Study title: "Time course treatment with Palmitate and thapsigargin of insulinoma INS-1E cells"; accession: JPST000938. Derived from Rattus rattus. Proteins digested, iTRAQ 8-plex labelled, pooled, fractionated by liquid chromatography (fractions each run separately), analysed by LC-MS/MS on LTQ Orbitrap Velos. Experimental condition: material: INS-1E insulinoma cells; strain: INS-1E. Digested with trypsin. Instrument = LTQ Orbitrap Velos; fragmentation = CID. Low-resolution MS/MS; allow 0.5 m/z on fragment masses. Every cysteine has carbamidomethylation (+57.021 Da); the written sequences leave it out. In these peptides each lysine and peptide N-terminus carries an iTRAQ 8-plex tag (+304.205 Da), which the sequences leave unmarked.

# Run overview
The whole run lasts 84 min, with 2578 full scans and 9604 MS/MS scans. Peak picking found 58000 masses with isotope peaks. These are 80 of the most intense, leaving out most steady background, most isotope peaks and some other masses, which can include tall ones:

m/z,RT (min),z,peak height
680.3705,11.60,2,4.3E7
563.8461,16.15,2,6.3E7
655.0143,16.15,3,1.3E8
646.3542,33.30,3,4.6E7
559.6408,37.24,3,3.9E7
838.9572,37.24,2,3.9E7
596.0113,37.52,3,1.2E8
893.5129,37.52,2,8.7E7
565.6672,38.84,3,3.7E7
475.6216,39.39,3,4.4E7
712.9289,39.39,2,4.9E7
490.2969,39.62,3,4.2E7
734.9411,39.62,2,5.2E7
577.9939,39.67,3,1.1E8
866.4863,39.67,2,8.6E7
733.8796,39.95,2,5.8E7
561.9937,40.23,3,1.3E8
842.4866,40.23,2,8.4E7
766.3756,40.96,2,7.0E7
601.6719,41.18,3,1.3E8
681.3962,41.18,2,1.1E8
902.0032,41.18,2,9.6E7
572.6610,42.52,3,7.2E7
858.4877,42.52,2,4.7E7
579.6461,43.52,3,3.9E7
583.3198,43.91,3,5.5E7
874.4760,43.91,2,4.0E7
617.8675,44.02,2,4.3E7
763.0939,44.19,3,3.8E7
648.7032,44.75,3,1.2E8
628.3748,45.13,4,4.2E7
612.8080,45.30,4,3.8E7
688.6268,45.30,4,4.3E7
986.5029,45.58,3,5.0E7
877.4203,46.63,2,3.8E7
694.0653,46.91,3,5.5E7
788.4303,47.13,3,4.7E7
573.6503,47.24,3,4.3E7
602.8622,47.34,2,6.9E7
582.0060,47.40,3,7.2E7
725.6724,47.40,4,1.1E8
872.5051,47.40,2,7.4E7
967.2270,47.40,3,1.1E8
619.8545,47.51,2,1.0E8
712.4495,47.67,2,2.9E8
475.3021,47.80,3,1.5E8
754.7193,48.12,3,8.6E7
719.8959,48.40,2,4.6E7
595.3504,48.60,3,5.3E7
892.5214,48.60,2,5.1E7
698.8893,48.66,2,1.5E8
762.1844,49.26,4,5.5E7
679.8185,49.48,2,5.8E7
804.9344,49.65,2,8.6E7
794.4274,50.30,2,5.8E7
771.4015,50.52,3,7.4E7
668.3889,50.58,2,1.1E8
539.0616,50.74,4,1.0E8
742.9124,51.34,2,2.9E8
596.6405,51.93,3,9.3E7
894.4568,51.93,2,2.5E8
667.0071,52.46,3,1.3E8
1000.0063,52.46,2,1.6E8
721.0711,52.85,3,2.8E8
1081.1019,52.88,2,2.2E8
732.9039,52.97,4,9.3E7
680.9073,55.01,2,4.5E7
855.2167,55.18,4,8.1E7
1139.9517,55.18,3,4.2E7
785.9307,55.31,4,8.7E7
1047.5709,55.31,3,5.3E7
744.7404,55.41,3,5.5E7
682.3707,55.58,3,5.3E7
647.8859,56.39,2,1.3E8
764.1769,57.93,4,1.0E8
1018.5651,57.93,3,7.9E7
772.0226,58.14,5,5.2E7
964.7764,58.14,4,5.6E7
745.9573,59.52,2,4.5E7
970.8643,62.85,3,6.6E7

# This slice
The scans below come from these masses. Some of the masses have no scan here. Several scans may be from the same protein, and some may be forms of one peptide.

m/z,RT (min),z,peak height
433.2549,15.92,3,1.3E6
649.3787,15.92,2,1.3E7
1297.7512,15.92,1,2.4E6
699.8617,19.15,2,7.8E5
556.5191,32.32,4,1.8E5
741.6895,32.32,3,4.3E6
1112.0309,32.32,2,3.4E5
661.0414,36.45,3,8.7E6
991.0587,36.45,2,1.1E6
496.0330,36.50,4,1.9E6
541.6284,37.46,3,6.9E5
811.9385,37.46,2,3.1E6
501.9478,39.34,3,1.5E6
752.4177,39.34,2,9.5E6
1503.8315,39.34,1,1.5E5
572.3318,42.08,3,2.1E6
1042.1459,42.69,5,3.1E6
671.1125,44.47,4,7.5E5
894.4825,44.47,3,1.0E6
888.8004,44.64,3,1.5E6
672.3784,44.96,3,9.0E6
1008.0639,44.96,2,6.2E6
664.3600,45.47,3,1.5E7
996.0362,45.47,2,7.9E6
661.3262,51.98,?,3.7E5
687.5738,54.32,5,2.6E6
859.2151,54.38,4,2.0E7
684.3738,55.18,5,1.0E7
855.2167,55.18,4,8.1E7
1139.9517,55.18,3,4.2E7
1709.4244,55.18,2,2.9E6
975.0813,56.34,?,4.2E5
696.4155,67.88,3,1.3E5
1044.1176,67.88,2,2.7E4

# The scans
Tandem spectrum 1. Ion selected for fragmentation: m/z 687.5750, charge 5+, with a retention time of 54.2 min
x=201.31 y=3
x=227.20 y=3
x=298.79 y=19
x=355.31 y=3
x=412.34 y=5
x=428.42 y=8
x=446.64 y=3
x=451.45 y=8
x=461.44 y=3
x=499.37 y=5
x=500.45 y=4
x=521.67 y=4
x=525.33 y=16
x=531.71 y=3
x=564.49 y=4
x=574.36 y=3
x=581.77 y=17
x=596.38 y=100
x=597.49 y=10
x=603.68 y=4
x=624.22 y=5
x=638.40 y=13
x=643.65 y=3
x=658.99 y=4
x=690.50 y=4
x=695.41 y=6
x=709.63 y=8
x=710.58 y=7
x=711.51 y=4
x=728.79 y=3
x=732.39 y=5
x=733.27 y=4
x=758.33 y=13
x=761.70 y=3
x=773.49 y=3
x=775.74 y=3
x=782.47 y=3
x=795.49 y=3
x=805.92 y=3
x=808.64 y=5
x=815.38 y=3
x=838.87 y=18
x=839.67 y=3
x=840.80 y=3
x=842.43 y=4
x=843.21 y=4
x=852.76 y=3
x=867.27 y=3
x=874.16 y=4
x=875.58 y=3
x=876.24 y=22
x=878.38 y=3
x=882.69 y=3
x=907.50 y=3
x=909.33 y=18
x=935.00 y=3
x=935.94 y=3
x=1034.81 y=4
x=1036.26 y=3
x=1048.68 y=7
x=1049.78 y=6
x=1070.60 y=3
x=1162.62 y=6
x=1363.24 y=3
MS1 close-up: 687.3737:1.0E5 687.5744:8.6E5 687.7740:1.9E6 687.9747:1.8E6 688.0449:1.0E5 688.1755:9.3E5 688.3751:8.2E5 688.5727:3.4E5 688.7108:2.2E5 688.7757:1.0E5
Rank 1: GYLGPEQLP(ox)DCLKGCDVVVIPAGVPR [70%]
Identified fragments:
- y6++, 298.79
- y4, 428.42
- y5, 499.37
- b2, 525.33
- b8++, 581.77
- y6, 596.38
- y6 isotope, 597.49
- b3, 638.40
- b4, 695.41
- y7, 709.63
- y18+++, 758.33
- y8, 808.64
- y20+++, 838.87
- y9, 907.50
- b13++, 1048.68
- b8, 1162.62
- b19++, 1363.24

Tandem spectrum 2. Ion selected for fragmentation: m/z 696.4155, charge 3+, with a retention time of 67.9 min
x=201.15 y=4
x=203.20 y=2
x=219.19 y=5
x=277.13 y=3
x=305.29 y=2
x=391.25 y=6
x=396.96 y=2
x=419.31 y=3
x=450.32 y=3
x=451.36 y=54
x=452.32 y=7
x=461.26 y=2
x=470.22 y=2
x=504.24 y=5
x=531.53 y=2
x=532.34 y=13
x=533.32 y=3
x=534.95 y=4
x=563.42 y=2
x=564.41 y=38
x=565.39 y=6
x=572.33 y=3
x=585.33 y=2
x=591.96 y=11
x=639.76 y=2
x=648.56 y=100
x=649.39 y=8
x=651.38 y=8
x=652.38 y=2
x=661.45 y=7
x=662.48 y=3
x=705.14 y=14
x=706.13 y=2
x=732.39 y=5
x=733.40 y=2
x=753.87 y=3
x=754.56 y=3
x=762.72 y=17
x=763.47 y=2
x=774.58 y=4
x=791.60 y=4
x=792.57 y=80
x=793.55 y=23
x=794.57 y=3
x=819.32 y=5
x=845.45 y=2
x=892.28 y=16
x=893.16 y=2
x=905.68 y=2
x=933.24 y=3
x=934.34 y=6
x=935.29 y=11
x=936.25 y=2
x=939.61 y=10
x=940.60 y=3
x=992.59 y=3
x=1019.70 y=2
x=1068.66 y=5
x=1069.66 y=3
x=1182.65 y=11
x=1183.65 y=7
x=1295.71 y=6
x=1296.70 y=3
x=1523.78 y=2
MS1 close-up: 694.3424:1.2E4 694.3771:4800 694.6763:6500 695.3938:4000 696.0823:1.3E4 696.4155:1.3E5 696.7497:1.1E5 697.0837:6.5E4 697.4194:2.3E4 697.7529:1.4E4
Rank 1: NLFIFENLIDLK [99%]
Identified fragments:
- a1, 391.25
- b1, 419.31
- y1, 451.36
- y1 isotope, 452.32
- b2, 532.34
- b2 isotope, 533.32
- b6++, 534.95
- y2, 564.41
- y2 isotope, 565.39
- b7++, 591.96
- y8++ or b8++, 648.56
- a3, 651.38
- y9++ or b9++, 705.14
- b10++, 762.72
- y4, 792.57
- y4 isotope, 793.55
- y5, 905.68
- b5, 939.61
- b5 isotope, 940.60
- y6, 1019.70
- b6, 1068.66
- b6 isotope, 1069.66
- b7, 1182.65
- b7 isotope, 1183.65
- b10, 1523.78

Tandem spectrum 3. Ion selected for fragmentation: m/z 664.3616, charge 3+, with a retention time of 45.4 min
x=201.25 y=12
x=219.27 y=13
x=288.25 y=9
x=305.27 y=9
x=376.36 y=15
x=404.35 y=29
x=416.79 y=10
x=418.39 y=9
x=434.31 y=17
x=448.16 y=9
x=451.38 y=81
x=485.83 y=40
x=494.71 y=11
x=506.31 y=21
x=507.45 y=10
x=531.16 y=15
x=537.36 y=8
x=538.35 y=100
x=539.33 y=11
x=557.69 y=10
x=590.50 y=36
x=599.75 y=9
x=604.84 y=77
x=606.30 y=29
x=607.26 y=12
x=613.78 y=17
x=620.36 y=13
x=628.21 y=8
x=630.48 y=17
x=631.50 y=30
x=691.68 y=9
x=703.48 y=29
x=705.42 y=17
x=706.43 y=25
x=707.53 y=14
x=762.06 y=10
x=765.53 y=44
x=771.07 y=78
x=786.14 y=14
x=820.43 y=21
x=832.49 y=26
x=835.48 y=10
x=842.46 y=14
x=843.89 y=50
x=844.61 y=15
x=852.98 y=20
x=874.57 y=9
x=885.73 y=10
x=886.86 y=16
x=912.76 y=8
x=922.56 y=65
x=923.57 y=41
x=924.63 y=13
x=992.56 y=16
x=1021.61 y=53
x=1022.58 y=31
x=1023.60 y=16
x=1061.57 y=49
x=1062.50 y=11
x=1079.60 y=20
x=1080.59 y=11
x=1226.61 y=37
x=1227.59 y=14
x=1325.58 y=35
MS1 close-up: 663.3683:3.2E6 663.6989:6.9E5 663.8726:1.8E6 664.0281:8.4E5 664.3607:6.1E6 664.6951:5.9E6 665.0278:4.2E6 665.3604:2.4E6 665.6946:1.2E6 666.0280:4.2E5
Rank 1: EGVIECSFVQSK [99%]
Identified fragments:
- b1, 434.31
- y1, 451.38
- y2, 538.35
- y2 isotope, 539.33
- b3, 590.50
- b8-H2O++, 604.84
- b8++, 613.78
- b4, 703.48
- b11-H2O++, 762.06
- y4, 765.53
- b11++, 771.07
- b5, 832.49
- b6, 992.56
- b7-H2O, 1061.57
- b7-H2O isotope, 1062.50
- b7, 1079.60
- b7 isotope, 1080.59
- b8, 1226.61
- b8 isotope, 1227.59
- b9, 1325.58

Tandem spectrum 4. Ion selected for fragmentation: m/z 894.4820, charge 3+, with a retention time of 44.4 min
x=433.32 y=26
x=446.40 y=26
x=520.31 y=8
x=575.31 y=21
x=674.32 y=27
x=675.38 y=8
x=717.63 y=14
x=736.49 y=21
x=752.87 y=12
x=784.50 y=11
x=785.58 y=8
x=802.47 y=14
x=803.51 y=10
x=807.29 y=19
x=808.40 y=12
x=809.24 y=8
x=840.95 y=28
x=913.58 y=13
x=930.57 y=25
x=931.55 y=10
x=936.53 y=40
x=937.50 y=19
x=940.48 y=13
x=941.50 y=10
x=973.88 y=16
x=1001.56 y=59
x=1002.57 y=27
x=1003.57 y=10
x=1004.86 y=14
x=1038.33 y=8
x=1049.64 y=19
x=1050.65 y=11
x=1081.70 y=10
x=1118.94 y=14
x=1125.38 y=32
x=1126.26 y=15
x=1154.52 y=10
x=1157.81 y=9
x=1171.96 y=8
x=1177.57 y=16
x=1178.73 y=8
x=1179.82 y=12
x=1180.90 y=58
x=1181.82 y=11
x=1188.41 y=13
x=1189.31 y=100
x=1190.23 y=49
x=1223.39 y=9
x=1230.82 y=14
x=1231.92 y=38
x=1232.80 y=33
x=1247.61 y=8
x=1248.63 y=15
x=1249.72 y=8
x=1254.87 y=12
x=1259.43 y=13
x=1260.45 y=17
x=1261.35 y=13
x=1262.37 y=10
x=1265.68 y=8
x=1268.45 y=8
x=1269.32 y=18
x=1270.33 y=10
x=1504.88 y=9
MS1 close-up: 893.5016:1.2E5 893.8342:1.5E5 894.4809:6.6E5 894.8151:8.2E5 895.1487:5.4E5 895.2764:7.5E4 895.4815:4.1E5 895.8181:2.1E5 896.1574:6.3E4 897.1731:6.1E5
Rank 1: QSSEAEIQAKAQQVEAAER [99%]
Identified fragments:
- b1, 433.32
- y4, 446.40
- b2, 520.31
- y5, 575.31
- y6, 674.32
- y6 isotope, 675.38
- y10++, 717.63
- b4, 736.49
- y11++, 752.87
- y7-H2O, 784.50
- y7, 802.47
- b5, 807.29
- b5 isotope, 808.40
- b10++, 840.95
- y8-NH3, 913.58
- y8, 930.57
- y8 isotope, 931.55
- b6, 936.53
- b6 isotope, 937.50
- b12++, 940.48
- y15++, 973.88
- y9, 1001.56
- y9 isotope, 1002.57
- b13++, 1004.86
- y16++, 1038.33
- b7, 1049.64
- b7 isotope, 1050.65
- y17++, 1081.70
- b15++, 1118.94
- y18++, 1125.38
- b16++, 1154.52
- b8, 1177.57
- b8 isotope, 1178.73
- b17-H2O++, 1180.90
- b17++, 1189.31
- b9, 1248.63
- b9 isotope, 1249.72
- y11, 1504.88

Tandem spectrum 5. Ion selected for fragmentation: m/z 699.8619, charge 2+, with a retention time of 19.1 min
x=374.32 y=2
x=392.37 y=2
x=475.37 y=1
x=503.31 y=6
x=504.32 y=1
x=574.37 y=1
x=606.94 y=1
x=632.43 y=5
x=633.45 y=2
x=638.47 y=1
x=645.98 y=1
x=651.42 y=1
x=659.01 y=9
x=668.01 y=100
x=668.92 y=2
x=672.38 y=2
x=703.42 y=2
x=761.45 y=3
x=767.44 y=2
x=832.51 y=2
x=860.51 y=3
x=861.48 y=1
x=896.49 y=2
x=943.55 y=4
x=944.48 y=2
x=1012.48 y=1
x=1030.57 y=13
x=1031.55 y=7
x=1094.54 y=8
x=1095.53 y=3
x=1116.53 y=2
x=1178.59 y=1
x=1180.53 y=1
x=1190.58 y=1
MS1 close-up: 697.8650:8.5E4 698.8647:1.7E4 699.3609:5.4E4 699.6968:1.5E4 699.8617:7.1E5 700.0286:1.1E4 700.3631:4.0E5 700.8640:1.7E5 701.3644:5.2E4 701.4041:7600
Rank 1: SM(ox)VEEGTGLR [90%]
Identified fragments:
- y5, 503.31
- y5 isotope, 504.32
- y6, 632.43
- y6 isotope, 633.45
- y7, 761.45
- y8, 860.51
- y8 isotope, 861.48
- b5, 896.49
- b8-NH3, 1094.54
- b8-NH3 isotope, 1095.53

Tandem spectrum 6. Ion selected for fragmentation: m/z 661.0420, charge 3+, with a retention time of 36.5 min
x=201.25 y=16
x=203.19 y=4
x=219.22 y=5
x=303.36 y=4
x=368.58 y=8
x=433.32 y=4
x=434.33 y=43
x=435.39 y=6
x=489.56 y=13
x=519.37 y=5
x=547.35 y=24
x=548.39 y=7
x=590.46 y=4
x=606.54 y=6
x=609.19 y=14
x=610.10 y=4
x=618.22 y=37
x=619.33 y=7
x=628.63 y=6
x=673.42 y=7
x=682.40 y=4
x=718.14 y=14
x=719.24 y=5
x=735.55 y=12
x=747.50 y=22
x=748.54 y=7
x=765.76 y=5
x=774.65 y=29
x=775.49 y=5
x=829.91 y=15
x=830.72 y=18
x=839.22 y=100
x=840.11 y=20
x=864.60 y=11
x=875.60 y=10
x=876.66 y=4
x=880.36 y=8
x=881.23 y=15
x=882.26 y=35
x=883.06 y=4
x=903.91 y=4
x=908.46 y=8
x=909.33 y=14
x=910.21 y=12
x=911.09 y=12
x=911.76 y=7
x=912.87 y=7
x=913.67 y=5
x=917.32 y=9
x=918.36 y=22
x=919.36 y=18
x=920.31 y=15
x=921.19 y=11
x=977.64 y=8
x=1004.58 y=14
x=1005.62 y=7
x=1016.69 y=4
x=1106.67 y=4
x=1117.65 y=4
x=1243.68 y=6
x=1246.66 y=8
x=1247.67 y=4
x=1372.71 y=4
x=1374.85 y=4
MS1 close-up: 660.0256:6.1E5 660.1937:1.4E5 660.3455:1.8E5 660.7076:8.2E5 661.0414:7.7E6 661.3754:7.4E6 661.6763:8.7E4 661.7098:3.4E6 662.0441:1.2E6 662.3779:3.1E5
Rank 1: ELAEQELEKQR [99%]
Identified fragments:
- y2, 303.36
- y3++, 368.58
- b1, 434.33
- b1 isotope, 435.39
- y5++, 489.56
- a2, 519.37
- b2, 547.35
- b2 isotope, 548.39
- a3, 590.46
- y7++, 618.22
- y8-H2O++, 673.42
- y8++, 682.40
- y9++, 718.14
- y3, 735.55
- b4, 747.50
- b4 isotope, 748.54
- y10++, 774.65
- y4, 864.60
- b5, 875.60
- b5 isotope, 876.66
- y5, 977.64
- b6, 1004.58
- b6 isotope, 1005.62
- y6, 1106.67
- b7, 1117.65
- b8, 1246.66
- b8 isotope, 1247.67

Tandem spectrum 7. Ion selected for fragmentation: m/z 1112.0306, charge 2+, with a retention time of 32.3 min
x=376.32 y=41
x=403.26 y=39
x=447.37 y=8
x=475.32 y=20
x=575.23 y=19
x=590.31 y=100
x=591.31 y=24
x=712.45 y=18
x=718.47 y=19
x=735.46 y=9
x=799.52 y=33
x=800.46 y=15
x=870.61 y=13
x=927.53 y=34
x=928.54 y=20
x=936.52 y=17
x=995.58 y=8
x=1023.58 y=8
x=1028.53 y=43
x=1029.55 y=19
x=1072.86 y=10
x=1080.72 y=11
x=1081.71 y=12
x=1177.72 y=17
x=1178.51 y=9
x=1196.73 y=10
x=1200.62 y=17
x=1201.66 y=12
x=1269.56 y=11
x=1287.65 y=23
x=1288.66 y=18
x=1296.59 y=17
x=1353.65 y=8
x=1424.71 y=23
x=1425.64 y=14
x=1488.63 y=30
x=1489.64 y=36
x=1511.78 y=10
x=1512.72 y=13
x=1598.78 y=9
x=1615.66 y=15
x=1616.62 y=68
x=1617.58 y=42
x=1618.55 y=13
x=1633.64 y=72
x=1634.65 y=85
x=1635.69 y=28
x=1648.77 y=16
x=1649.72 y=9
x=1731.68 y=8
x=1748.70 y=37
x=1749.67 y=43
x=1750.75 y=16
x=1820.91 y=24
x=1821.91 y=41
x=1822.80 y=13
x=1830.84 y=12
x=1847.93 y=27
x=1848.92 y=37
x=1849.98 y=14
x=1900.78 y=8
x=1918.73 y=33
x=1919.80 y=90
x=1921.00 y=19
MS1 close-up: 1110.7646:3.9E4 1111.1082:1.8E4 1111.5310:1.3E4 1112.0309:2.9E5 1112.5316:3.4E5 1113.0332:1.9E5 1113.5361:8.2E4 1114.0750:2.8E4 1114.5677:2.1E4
Rank 1: AVDQW(diox)STATGASHGDVER [90%]
Identified fragments:
- b1, 376.32
- y3, 403.26
- a2, 447.37
- b2, 475.32
- y5, 575.23
- b3, 590.31
- b3 isotope, 591.31
- y6, 712.45
- b4, 718.47
- y7, 799.52
- y7 isotope, 800.46
- y8, 870.61
- y9, 927.53
- y9 isotope, 928.54
- b5, 936.52
- a6, 995.58
- b6, 1023.58
- y10, 1028.53
- y10 isotope, 1029.55
- b8-H2O, 1177.72
- y12, 1200.62
- y12 isotope, 1201.66
- y13-H2O, 1269.56
- y13, 1287.65
- y13 isotope, 1288.66
- b9, 1296.59
- b10, 1353.65
- b11, 1424.71
- b11 isotope, 1425.64
- y14-NH3, 1488.63
- b12, 1511.78
- y15-H2O, 1615.66
- y15, 1633.64
- y15 isotope, 1634.65
- b13, 1648.77
- b13 isotope, 1649.72
- y16-NH3, 1731.68
- y16, 1748.70
- y16 isotope, 1749.67
- b15, 1820.91
- y17-NH3, 1830.84
- y17, 1847.93
- y17 isotope, 1848.92
- b16, 1919.80
- b16 isotope, 1921.00

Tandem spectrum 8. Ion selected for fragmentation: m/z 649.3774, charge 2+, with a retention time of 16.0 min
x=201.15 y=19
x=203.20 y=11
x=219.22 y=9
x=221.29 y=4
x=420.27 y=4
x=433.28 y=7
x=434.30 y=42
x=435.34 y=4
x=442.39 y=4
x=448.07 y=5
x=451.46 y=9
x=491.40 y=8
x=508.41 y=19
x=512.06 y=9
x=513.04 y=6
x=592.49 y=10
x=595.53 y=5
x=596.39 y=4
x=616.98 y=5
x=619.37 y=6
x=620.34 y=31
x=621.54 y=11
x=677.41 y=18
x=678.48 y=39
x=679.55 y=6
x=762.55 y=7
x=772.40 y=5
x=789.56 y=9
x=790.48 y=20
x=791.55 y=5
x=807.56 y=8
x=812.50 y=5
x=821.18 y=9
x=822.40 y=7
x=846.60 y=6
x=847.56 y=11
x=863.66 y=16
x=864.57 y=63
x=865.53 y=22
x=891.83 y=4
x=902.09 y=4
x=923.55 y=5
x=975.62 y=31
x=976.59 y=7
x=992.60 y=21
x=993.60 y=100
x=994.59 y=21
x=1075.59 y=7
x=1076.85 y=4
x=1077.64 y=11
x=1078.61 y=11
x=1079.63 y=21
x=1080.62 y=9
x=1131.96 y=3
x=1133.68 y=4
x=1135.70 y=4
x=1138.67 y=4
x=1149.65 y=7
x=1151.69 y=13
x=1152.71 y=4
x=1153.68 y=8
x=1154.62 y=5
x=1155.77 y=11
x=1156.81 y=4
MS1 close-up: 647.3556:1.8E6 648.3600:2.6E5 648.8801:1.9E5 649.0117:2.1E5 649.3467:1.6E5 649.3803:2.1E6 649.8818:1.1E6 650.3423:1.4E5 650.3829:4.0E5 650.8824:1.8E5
Rank 1: EGEGLGK [99%]
Identified fragments:
- b1, 434.30
- b1 isotope, 435.34
- y1, 451.46
- y2, 508.41
- a3, 592.49
- b3, 620.34
- b4, 677.41
- y4, 678.48
- y4 isotope, 679.55
- a5, 762.55
- b5-H2O, 772.40
- y5-H2O, 789.56
- b5, 790.48
- b5 isotope, 791.55
- y5, 807.56
- y6-H2O, 846.60
- b6 or y6-NH3, 847.56
- y6, 864.57
- y6 isotope, 865.53

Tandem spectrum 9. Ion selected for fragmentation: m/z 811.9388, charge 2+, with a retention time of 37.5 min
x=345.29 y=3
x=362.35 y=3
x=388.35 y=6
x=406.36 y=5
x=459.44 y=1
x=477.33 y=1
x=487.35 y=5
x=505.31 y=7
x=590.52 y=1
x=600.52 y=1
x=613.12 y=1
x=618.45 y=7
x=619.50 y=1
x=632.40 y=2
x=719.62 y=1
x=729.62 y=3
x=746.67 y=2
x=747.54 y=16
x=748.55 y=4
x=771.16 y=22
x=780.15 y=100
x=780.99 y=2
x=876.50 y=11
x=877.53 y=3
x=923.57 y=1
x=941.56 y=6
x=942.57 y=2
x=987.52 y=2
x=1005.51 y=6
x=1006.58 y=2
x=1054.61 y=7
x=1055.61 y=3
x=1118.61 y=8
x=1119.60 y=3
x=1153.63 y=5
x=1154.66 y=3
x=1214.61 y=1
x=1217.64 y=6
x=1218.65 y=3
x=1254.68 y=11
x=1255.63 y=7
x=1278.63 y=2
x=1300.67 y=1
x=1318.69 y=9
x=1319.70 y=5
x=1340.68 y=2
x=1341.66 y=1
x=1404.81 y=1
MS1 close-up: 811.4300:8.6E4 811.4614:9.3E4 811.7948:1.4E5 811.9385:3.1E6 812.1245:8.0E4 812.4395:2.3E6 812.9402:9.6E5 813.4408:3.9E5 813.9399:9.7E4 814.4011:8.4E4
Rank 1: TVIEPM(ox)ASEGLR [99%]
Identified fragments:
- y3, 345.29
- b1, 406.36
- a2, 477.33
- b2-H2O, 487.35
- b2, 505.31
- b3, 618.45
- b3 isotope, 619.50
- b4-H2O, 729.62
- b4, 747.54
- b4 isotope, 748.55
- y8, 876.50
- y8 isotope, 877.53
- y9-H2O, 987.52
- y9, 1005.51
- y9 isotope, 1006.58
- y10, 1118.61
- y10 isotope, 1119.60
- y11, 1217.64
- y11 isotope, 1218.65
- b10-NH3, 1318.69
- b10-NH3 isotope, 1319.70

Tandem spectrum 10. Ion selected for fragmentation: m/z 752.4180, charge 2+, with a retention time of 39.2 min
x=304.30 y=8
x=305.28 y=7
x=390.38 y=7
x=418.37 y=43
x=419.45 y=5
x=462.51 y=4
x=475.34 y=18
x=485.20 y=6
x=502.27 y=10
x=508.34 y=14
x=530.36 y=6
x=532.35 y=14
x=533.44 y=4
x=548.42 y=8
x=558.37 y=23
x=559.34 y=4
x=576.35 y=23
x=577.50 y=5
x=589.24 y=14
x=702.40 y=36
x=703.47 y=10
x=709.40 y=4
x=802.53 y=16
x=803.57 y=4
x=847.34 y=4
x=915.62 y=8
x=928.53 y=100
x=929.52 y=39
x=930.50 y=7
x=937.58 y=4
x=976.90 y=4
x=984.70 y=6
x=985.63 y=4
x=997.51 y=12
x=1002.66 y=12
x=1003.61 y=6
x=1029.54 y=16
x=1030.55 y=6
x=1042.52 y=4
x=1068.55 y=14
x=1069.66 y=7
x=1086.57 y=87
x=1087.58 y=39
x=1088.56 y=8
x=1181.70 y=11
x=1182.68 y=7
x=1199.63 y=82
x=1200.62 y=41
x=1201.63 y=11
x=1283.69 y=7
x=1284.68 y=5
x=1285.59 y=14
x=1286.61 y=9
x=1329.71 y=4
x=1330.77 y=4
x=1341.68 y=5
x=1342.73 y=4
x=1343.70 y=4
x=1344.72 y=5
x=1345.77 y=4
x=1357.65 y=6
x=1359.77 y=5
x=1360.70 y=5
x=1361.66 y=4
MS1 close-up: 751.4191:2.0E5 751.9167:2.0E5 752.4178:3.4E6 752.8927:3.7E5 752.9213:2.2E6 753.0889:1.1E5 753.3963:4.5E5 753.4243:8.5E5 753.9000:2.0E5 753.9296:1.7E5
Rank 1: LGTPELSPTER [99%]
Identified fragments:
- y2, 304.30
- a1, 390.38
- b1, 418.37
- b1 isotope, 419.45
- b2, 475.34
- y4-NH3, 485.20
- y4, 502.27
- a3, 548.42
- b3-H2O, 558.37
- b3, 576.35
- b3 isotope, 577.50
- y5, 589.24
- y6, 702.40
- y6 isotope, 703.47
- b5, 802.53
- b5 isotope, 803.57
- b6, 915.62
- y8, 928.53
- y8 isotope, 929.52
- b7-H2O, 984.70
- b7-H2O isotope, 985.63
- b7, 1002.66
- b7 isotope, 1003.61
- y9, 1029.54
- y9 isotope, 1030.55
- y10-H2O, 1068.55
- y10-H2O isotope, 1069.66
- y10, 1086.57
- y10 isotope, 1087.58
- b10, 1329.71
- b10 isotope, 1330.77

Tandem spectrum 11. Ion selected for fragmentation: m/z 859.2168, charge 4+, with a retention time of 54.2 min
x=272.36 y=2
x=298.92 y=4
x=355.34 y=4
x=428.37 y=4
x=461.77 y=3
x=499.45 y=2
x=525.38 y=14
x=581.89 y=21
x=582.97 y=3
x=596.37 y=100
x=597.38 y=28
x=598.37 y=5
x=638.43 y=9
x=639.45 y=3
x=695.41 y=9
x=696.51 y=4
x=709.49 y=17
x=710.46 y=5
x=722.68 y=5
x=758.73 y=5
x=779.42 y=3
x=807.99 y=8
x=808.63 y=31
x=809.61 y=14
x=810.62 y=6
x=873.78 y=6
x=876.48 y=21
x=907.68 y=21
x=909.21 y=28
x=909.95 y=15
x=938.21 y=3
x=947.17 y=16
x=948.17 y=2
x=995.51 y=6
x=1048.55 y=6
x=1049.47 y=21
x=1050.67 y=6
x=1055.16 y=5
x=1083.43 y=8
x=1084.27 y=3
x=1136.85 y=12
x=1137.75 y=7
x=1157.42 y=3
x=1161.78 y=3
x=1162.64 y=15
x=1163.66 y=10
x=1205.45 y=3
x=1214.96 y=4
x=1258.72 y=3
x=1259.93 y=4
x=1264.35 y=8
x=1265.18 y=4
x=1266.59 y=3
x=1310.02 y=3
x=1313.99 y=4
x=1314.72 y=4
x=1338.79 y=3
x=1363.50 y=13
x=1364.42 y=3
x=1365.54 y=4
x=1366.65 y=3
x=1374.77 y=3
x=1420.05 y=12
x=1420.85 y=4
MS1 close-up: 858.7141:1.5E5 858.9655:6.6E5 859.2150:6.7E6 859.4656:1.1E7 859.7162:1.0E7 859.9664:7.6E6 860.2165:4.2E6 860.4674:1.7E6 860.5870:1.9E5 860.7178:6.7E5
Rank 1: no peptide assigned

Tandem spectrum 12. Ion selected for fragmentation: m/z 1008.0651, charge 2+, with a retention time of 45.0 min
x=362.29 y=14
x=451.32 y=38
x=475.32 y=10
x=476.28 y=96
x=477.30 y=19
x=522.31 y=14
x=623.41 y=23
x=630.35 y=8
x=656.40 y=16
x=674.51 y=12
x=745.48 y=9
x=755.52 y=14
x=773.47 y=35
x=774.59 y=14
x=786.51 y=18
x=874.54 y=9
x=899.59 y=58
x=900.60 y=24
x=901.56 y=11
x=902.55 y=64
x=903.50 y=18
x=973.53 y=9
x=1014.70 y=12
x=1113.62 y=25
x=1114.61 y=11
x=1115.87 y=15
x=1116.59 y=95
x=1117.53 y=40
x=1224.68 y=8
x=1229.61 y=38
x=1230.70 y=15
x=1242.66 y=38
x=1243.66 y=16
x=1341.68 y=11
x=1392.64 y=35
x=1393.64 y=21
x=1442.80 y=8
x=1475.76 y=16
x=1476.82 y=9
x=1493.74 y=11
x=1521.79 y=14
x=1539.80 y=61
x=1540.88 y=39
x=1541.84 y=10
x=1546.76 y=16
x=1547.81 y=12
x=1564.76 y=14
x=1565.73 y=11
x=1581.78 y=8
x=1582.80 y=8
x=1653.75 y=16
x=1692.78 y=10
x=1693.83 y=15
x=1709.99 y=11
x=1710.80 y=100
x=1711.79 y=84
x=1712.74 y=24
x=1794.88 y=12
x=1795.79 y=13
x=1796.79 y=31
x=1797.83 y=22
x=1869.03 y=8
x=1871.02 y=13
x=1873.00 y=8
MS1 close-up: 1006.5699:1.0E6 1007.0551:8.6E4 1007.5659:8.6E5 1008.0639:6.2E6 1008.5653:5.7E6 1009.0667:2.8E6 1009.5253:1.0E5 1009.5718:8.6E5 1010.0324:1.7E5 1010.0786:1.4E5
Rank 1: GNPTVEVDLYTAK [99%]
Identified fragments:
- b1, 362.29
- y1, 451.32
- b2, 476.28
- b2 isotope, 477.30
- y2, 522.31
- y3, 623.41
- b4-H2O, 656.40
- b4, 674.51
- a5, 745.48
- b5-H2O, 755.52
- b5, 773.47
- b5 isotope, 774.59
- y4, 786.51
- a6, 874.54
- y5, 899.59
- y5 isotope, 900.60
- b6, 902.55
- b6 isotope, 903.50
- a7, 973.53
- y6, 1014.70
- y7, 1113.62
- y7 isotope, 1114.61
- b8, 1116.59
- b8 isotope, 1117.53
- y8-H2O, 1224.68
- b9, 1229.61
- b9 isotope, 1230.70
- y8, 1242.66
- y8 isotope, 1243.66
- y9, 1341.68
- b10, 1392.64
- b10 isotope, 1393.64
- y10, 1442.80
- b11-H2O, 1475.76
- b11-H2O isotope, 1476.82
- b11, 1493.74
- y11-H2O, 1521.79
- y11, 1539.80
- y11 isotope, 1540.88
- b12-H2O, 1546.76
- b12, 1564.76
- b12 isotope, 1565.73

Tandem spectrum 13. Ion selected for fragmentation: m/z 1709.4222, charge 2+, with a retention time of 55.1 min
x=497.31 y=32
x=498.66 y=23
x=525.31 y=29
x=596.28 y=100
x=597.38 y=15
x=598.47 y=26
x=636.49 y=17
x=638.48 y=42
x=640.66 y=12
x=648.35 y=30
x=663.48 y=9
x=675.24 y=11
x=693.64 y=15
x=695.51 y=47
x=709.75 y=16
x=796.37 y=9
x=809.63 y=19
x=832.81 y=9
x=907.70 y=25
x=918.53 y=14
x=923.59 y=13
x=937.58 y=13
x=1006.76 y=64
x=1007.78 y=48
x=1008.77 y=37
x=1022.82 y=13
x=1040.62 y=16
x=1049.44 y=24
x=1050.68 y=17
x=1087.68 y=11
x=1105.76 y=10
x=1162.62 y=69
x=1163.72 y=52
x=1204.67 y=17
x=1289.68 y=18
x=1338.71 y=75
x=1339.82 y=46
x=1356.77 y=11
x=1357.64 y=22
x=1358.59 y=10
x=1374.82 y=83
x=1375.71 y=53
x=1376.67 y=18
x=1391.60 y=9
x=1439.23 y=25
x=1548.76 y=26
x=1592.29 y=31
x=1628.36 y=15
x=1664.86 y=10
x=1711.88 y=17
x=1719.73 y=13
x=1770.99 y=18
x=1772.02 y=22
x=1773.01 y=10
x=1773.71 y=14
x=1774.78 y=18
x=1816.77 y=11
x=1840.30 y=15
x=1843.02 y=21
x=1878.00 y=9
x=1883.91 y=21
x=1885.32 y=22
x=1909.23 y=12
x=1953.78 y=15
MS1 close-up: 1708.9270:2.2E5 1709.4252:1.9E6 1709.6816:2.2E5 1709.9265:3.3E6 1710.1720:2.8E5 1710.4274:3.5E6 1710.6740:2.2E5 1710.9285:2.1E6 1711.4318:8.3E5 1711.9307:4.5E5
Rank 1: GYLGPEQLPDCLKGCDVVVIPAGVPR [99%]
Identified fragments:
- a2, 497.31
- b2, 525.31
- y6, 596.28
- y6 isotope, 597.38
- b3, 638.48
- b4, 695.51
- y9, 907.70
- y10, 1006.76
- y10 isotope, 1007.78
- y16++, 1022.82
- b13++, 1040.62
- b7, 1049.44
- b8, 1162.62
- b8 isotope, 1163.72
- y13, 1338.71
- y13 isotope, 1339.82
- b10-H2O, 1356.77
- b10-NH3, 1357.64
- b10-NH3 isotope, 1358.59
- b10, 1374.82
- b10 isotope, 1375.71
- y14, 1770.99
- y14 isotope, 1772.02
- y15, 1883.91

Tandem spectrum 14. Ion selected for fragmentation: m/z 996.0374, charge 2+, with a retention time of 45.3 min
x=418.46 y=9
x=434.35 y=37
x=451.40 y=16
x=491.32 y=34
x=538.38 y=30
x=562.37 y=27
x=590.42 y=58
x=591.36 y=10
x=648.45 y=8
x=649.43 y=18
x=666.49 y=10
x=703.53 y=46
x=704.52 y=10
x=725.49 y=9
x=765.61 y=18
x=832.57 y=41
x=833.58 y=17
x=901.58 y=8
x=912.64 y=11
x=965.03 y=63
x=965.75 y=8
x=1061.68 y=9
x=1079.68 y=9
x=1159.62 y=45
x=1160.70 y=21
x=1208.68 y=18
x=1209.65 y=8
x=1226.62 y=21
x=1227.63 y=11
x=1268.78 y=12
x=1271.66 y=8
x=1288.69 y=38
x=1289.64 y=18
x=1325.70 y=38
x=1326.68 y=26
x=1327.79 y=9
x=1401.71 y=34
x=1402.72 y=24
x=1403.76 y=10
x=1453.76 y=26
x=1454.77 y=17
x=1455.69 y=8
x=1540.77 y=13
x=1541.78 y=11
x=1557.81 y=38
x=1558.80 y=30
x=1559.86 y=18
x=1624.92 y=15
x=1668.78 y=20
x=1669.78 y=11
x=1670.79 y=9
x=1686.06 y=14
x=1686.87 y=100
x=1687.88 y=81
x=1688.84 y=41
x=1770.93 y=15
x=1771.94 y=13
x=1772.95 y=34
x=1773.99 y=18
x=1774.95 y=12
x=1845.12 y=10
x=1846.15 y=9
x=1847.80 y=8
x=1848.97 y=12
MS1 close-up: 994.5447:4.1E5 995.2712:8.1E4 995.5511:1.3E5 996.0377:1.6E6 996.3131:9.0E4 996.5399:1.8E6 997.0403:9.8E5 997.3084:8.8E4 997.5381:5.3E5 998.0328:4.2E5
The same neutral mass as scan 3, at another charge and at about the same time. The peaks in common include scan 3's b4, b5, b7, b8, b9, y1, y2 and y4.
Rank 1: EGVIECSFVQSK [99%]
Identified fragments:
- b1, 434.35
- y1, 451.40
- b2, 491.32
- y2, 538.38
- a3, 562.37
- b3, 590.42
- b3 isotope, 591.36
- y3-H2O, 648.45
- y3-NH3, 649.43
- y3, 666.49
- b4, 703.53
- b4 isotope, 704.52
- y4, 765.61
- b5, 832.57
- b5 isotope, 833.58
- y5, 912.64
- b7, 1079.68
- y7, 1159.62
- y7 isotope, 1160.70
- b8-H2O, 1208.68
- b8-H2O isotope, 1209.65
- b8, 1226.62
- b8 isotope, 1227.63
- y8-NH3, 1271.66
- y8, 1288.69
- y8 isotope, 1289.64
- b9, 1325.70
- b9 isotope, 1326.68
- y9, 1401.71
- y9 isotope, 1402.72
- b10, 1453.76
- b10 isotope, 1454.77
- b11, 1540.77
- b11 isotope, 1541.78
- y11, 1557.81
- y11 isotope, 1558.80

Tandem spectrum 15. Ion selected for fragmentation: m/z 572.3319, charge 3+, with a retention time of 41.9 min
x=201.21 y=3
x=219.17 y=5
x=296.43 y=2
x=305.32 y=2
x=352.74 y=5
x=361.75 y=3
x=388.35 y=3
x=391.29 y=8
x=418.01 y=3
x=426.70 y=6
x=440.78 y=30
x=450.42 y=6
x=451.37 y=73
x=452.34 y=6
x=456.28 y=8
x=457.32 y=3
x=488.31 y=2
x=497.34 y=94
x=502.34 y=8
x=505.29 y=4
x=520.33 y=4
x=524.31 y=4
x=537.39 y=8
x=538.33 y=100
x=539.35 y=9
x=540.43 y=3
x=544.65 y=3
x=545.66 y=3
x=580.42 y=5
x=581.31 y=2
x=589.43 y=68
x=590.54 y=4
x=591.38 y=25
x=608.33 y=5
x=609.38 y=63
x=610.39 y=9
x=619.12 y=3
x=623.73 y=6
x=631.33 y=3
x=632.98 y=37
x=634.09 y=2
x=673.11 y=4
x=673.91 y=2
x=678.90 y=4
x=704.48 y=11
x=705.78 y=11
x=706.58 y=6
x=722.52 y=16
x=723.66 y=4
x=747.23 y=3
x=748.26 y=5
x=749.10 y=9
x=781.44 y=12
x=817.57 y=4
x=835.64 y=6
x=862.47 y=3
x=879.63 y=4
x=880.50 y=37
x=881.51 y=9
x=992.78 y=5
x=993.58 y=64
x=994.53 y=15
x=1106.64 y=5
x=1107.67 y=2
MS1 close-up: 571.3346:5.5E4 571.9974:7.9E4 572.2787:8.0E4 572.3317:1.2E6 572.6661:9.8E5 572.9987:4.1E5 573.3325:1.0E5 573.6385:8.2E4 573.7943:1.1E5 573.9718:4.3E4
Rank 1: AEM(ox)EVLLASK [99%]
Identified fragments:
- y3++, 305.32
- y4++, 361.75
- b4++, 391.29
- b5++, 440.78
- y1, 451.37
- y1 isotope, 452.34
- b6++, 497.34
- b2, 505.29
- y2-H2O, 520.33
- y2, 538.33
- y2 isotope, 539.35
- b8++, 589.43
- y3-H2O, 591.38
- y3, 609.38
- y3 isotope, 610.39
- b9++, 632.98
- y4-H2O, 704.48
- y4, 722.52
- y4 isotope, 723.66
- b4, 781.44
- y5-H2O, 817.57
- y5, 835.64
- b5-H2O, 862.47
- b5, 880.50
- b5 isotope, 881.51
- b6, 993.58
- b6 isotope, 994.53
- b7, 1106.64
- b7 isotope, 1107.67

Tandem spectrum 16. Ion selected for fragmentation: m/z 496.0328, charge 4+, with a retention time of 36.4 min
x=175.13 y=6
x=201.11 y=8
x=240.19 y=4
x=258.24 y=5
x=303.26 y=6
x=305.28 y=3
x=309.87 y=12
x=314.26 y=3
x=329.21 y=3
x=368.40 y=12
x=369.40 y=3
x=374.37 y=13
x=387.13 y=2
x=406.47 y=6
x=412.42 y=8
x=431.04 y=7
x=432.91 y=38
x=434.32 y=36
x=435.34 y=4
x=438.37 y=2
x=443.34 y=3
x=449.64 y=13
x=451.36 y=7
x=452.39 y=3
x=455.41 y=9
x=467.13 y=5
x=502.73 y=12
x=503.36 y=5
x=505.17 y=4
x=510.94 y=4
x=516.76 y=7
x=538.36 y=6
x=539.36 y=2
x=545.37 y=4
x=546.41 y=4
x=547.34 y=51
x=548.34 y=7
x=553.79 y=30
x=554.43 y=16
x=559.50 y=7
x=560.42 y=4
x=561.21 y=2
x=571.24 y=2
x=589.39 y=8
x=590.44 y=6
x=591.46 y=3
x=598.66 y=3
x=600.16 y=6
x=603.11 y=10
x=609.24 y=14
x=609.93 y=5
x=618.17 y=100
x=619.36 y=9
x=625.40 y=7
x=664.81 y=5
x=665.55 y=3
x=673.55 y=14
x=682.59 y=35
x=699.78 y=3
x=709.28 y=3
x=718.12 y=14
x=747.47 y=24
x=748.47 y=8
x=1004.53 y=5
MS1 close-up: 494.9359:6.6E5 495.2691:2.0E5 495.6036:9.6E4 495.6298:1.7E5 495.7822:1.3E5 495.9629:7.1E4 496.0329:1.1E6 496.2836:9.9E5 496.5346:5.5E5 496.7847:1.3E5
The same neutral mass as scan 6, in a different charge state and at about the same time. The peaks in common include that scan's b2, b4, b6, y2, y3++, y7++, y8++ and y9++.
Rank 1: ELAEQELEKQR [99%]
Identified fragments:
- y1, 175.13
- y2, 303.26
- b3++, 309.87
- y3++, 368.40
- b4++, 374.37
- y7+++, 412.42
- y4++, 432.91
- b1, 434.32
- b1 isotope, 435.34
- b5++, 438.37
- y8+++, 455.41
- b6++, 502.73
- b2, 547.34
- b2 isotope, 548.34
- y6++, 553.79
- b7++, 559.50
- y7++, 618.17
- y8-H2O++, 673.55
- y8++, 682.59
- y9++, 718.12
- b4, 747.47
- b4 isotope, 748.47
- b6, 1004.53

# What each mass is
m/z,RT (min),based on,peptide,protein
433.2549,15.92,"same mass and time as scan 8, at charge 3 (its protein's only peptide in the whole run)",EGEGLGK,Cmtr1 (rests on one peptide)
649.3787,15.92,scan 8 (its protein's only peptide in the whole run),EGEGLGK,Cmtr1 (rests on one peptide)
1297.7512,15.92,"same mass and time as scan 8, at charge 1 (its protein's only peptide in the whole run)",EGEGLGK,Cmtr1 (rests on one peptide)
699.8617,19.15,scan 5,SM(ox)VEEGTGLR,Plec
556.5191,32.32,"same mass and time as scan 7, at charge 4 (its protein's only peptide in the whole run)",AVDQW(diox)STATGASHGDVER,Lgals3bp (rests on one peptide)
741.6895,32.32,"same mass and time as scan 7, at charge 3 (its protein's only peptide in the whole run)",AVDQW(diox)STATGASHGDVER,Lgals3bp (rests on one peptide)
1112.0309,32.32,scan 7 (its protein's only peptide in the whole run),AVDQW(diox)STATGASHGDVER,Lgals3bp (rests on one peptide)
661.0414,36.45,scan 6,ELAEQELEKQR,Plec
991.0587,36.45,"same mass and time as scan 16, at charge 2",ELAEQELEKQR,Plec
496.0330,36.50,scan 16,ELAEQELEKQR,Plec
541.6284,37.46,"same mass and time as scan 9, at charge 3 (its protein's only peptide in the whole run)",TVIEPM(ox)ASEGLR,Atp2b1 (rests on one peptide)
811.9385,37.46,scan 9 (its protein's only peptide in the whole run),TVIEPM(ox)ASEGLR,Atp2b1 (rests on one peptide)
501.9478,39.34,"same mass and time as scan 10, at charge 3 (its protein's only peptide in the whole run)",LGTPELSPTER,Acaca (rests on one peptide)
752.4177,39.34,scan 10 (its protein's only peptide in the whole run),LGTPELSPTER,Acaca (rests on one peptide)
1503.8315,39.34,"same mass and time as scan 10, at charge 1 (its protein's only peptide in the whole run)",LGTPELSPTER,Acaca (rests on one peptide)
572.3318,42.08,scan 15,AEM(ox)EVLLASK,Plec
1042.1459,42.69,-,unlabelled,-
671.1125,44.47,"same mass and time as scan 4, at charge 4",QSSEAEIQAKAQQVEAAER,Plec
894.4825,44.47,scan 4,QSSEAEIQAKAQQVEAAER,Plec
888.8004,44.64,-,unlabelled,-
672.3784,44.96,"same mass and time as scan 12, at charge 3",GNPTVEVDLYTAK,Eno1
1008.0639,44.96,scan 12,GNPTVEVDLYTAK,Eno1
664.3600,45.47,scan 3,EGVIECSFVQSK,Mdh2
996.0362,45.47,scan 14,EGVIECSFVQSK,Mdh2
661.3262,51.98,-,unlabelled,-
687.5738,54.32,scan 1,GYLGPEQLP(ox)DCLKGCDVVVIPAGVPR (uncertain),"Mdh2, if the peptide is right"
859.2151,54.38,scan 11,unlabelled,-
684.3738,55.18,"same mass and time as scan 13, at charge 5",GYLGPEQLPDCLKGCDVVVIPAGVPR,Mdh2
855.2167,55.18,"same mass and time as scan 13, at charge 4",GYLGPEQLPDCLKGCDVVVIPAGVPR,Mdh2
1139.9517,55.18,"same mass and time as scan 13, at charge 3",GYLGPEQLPDCLKGCDVVVIPAGVPR,Mdh2
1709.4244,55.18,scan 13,GYLGPEQLPDCLKGCDVVVIPAGVPR,Mdh2
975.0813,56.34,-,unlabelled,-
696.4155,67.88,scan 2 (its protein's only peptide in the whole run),NLFIFENLIDLK,Prkdc (rests on one peptide)
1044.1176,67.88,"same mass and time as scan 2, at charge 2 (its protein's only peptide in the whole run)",NLFIFENLIDLK,Prkdc (rests on one peptide)

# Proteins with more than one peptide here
- Scans 3, 13 and 14: 2 peptides of Malate dehydrogenase, mitochondrial (Mdh2, P04636, Rattus norvegicus). These scans cover residues 79-104 and 270-281 of its 338 residues. Scan 1 may belong here too.
- Scans 4, 5, 6, 15 and 16: 4 peptides of Plectin (Plec, P30427, Rattus norvegicus). These scans cover residues 1567-1585, 1828-1838, 1902-1911 and 4593-4602 of its 4687 residues.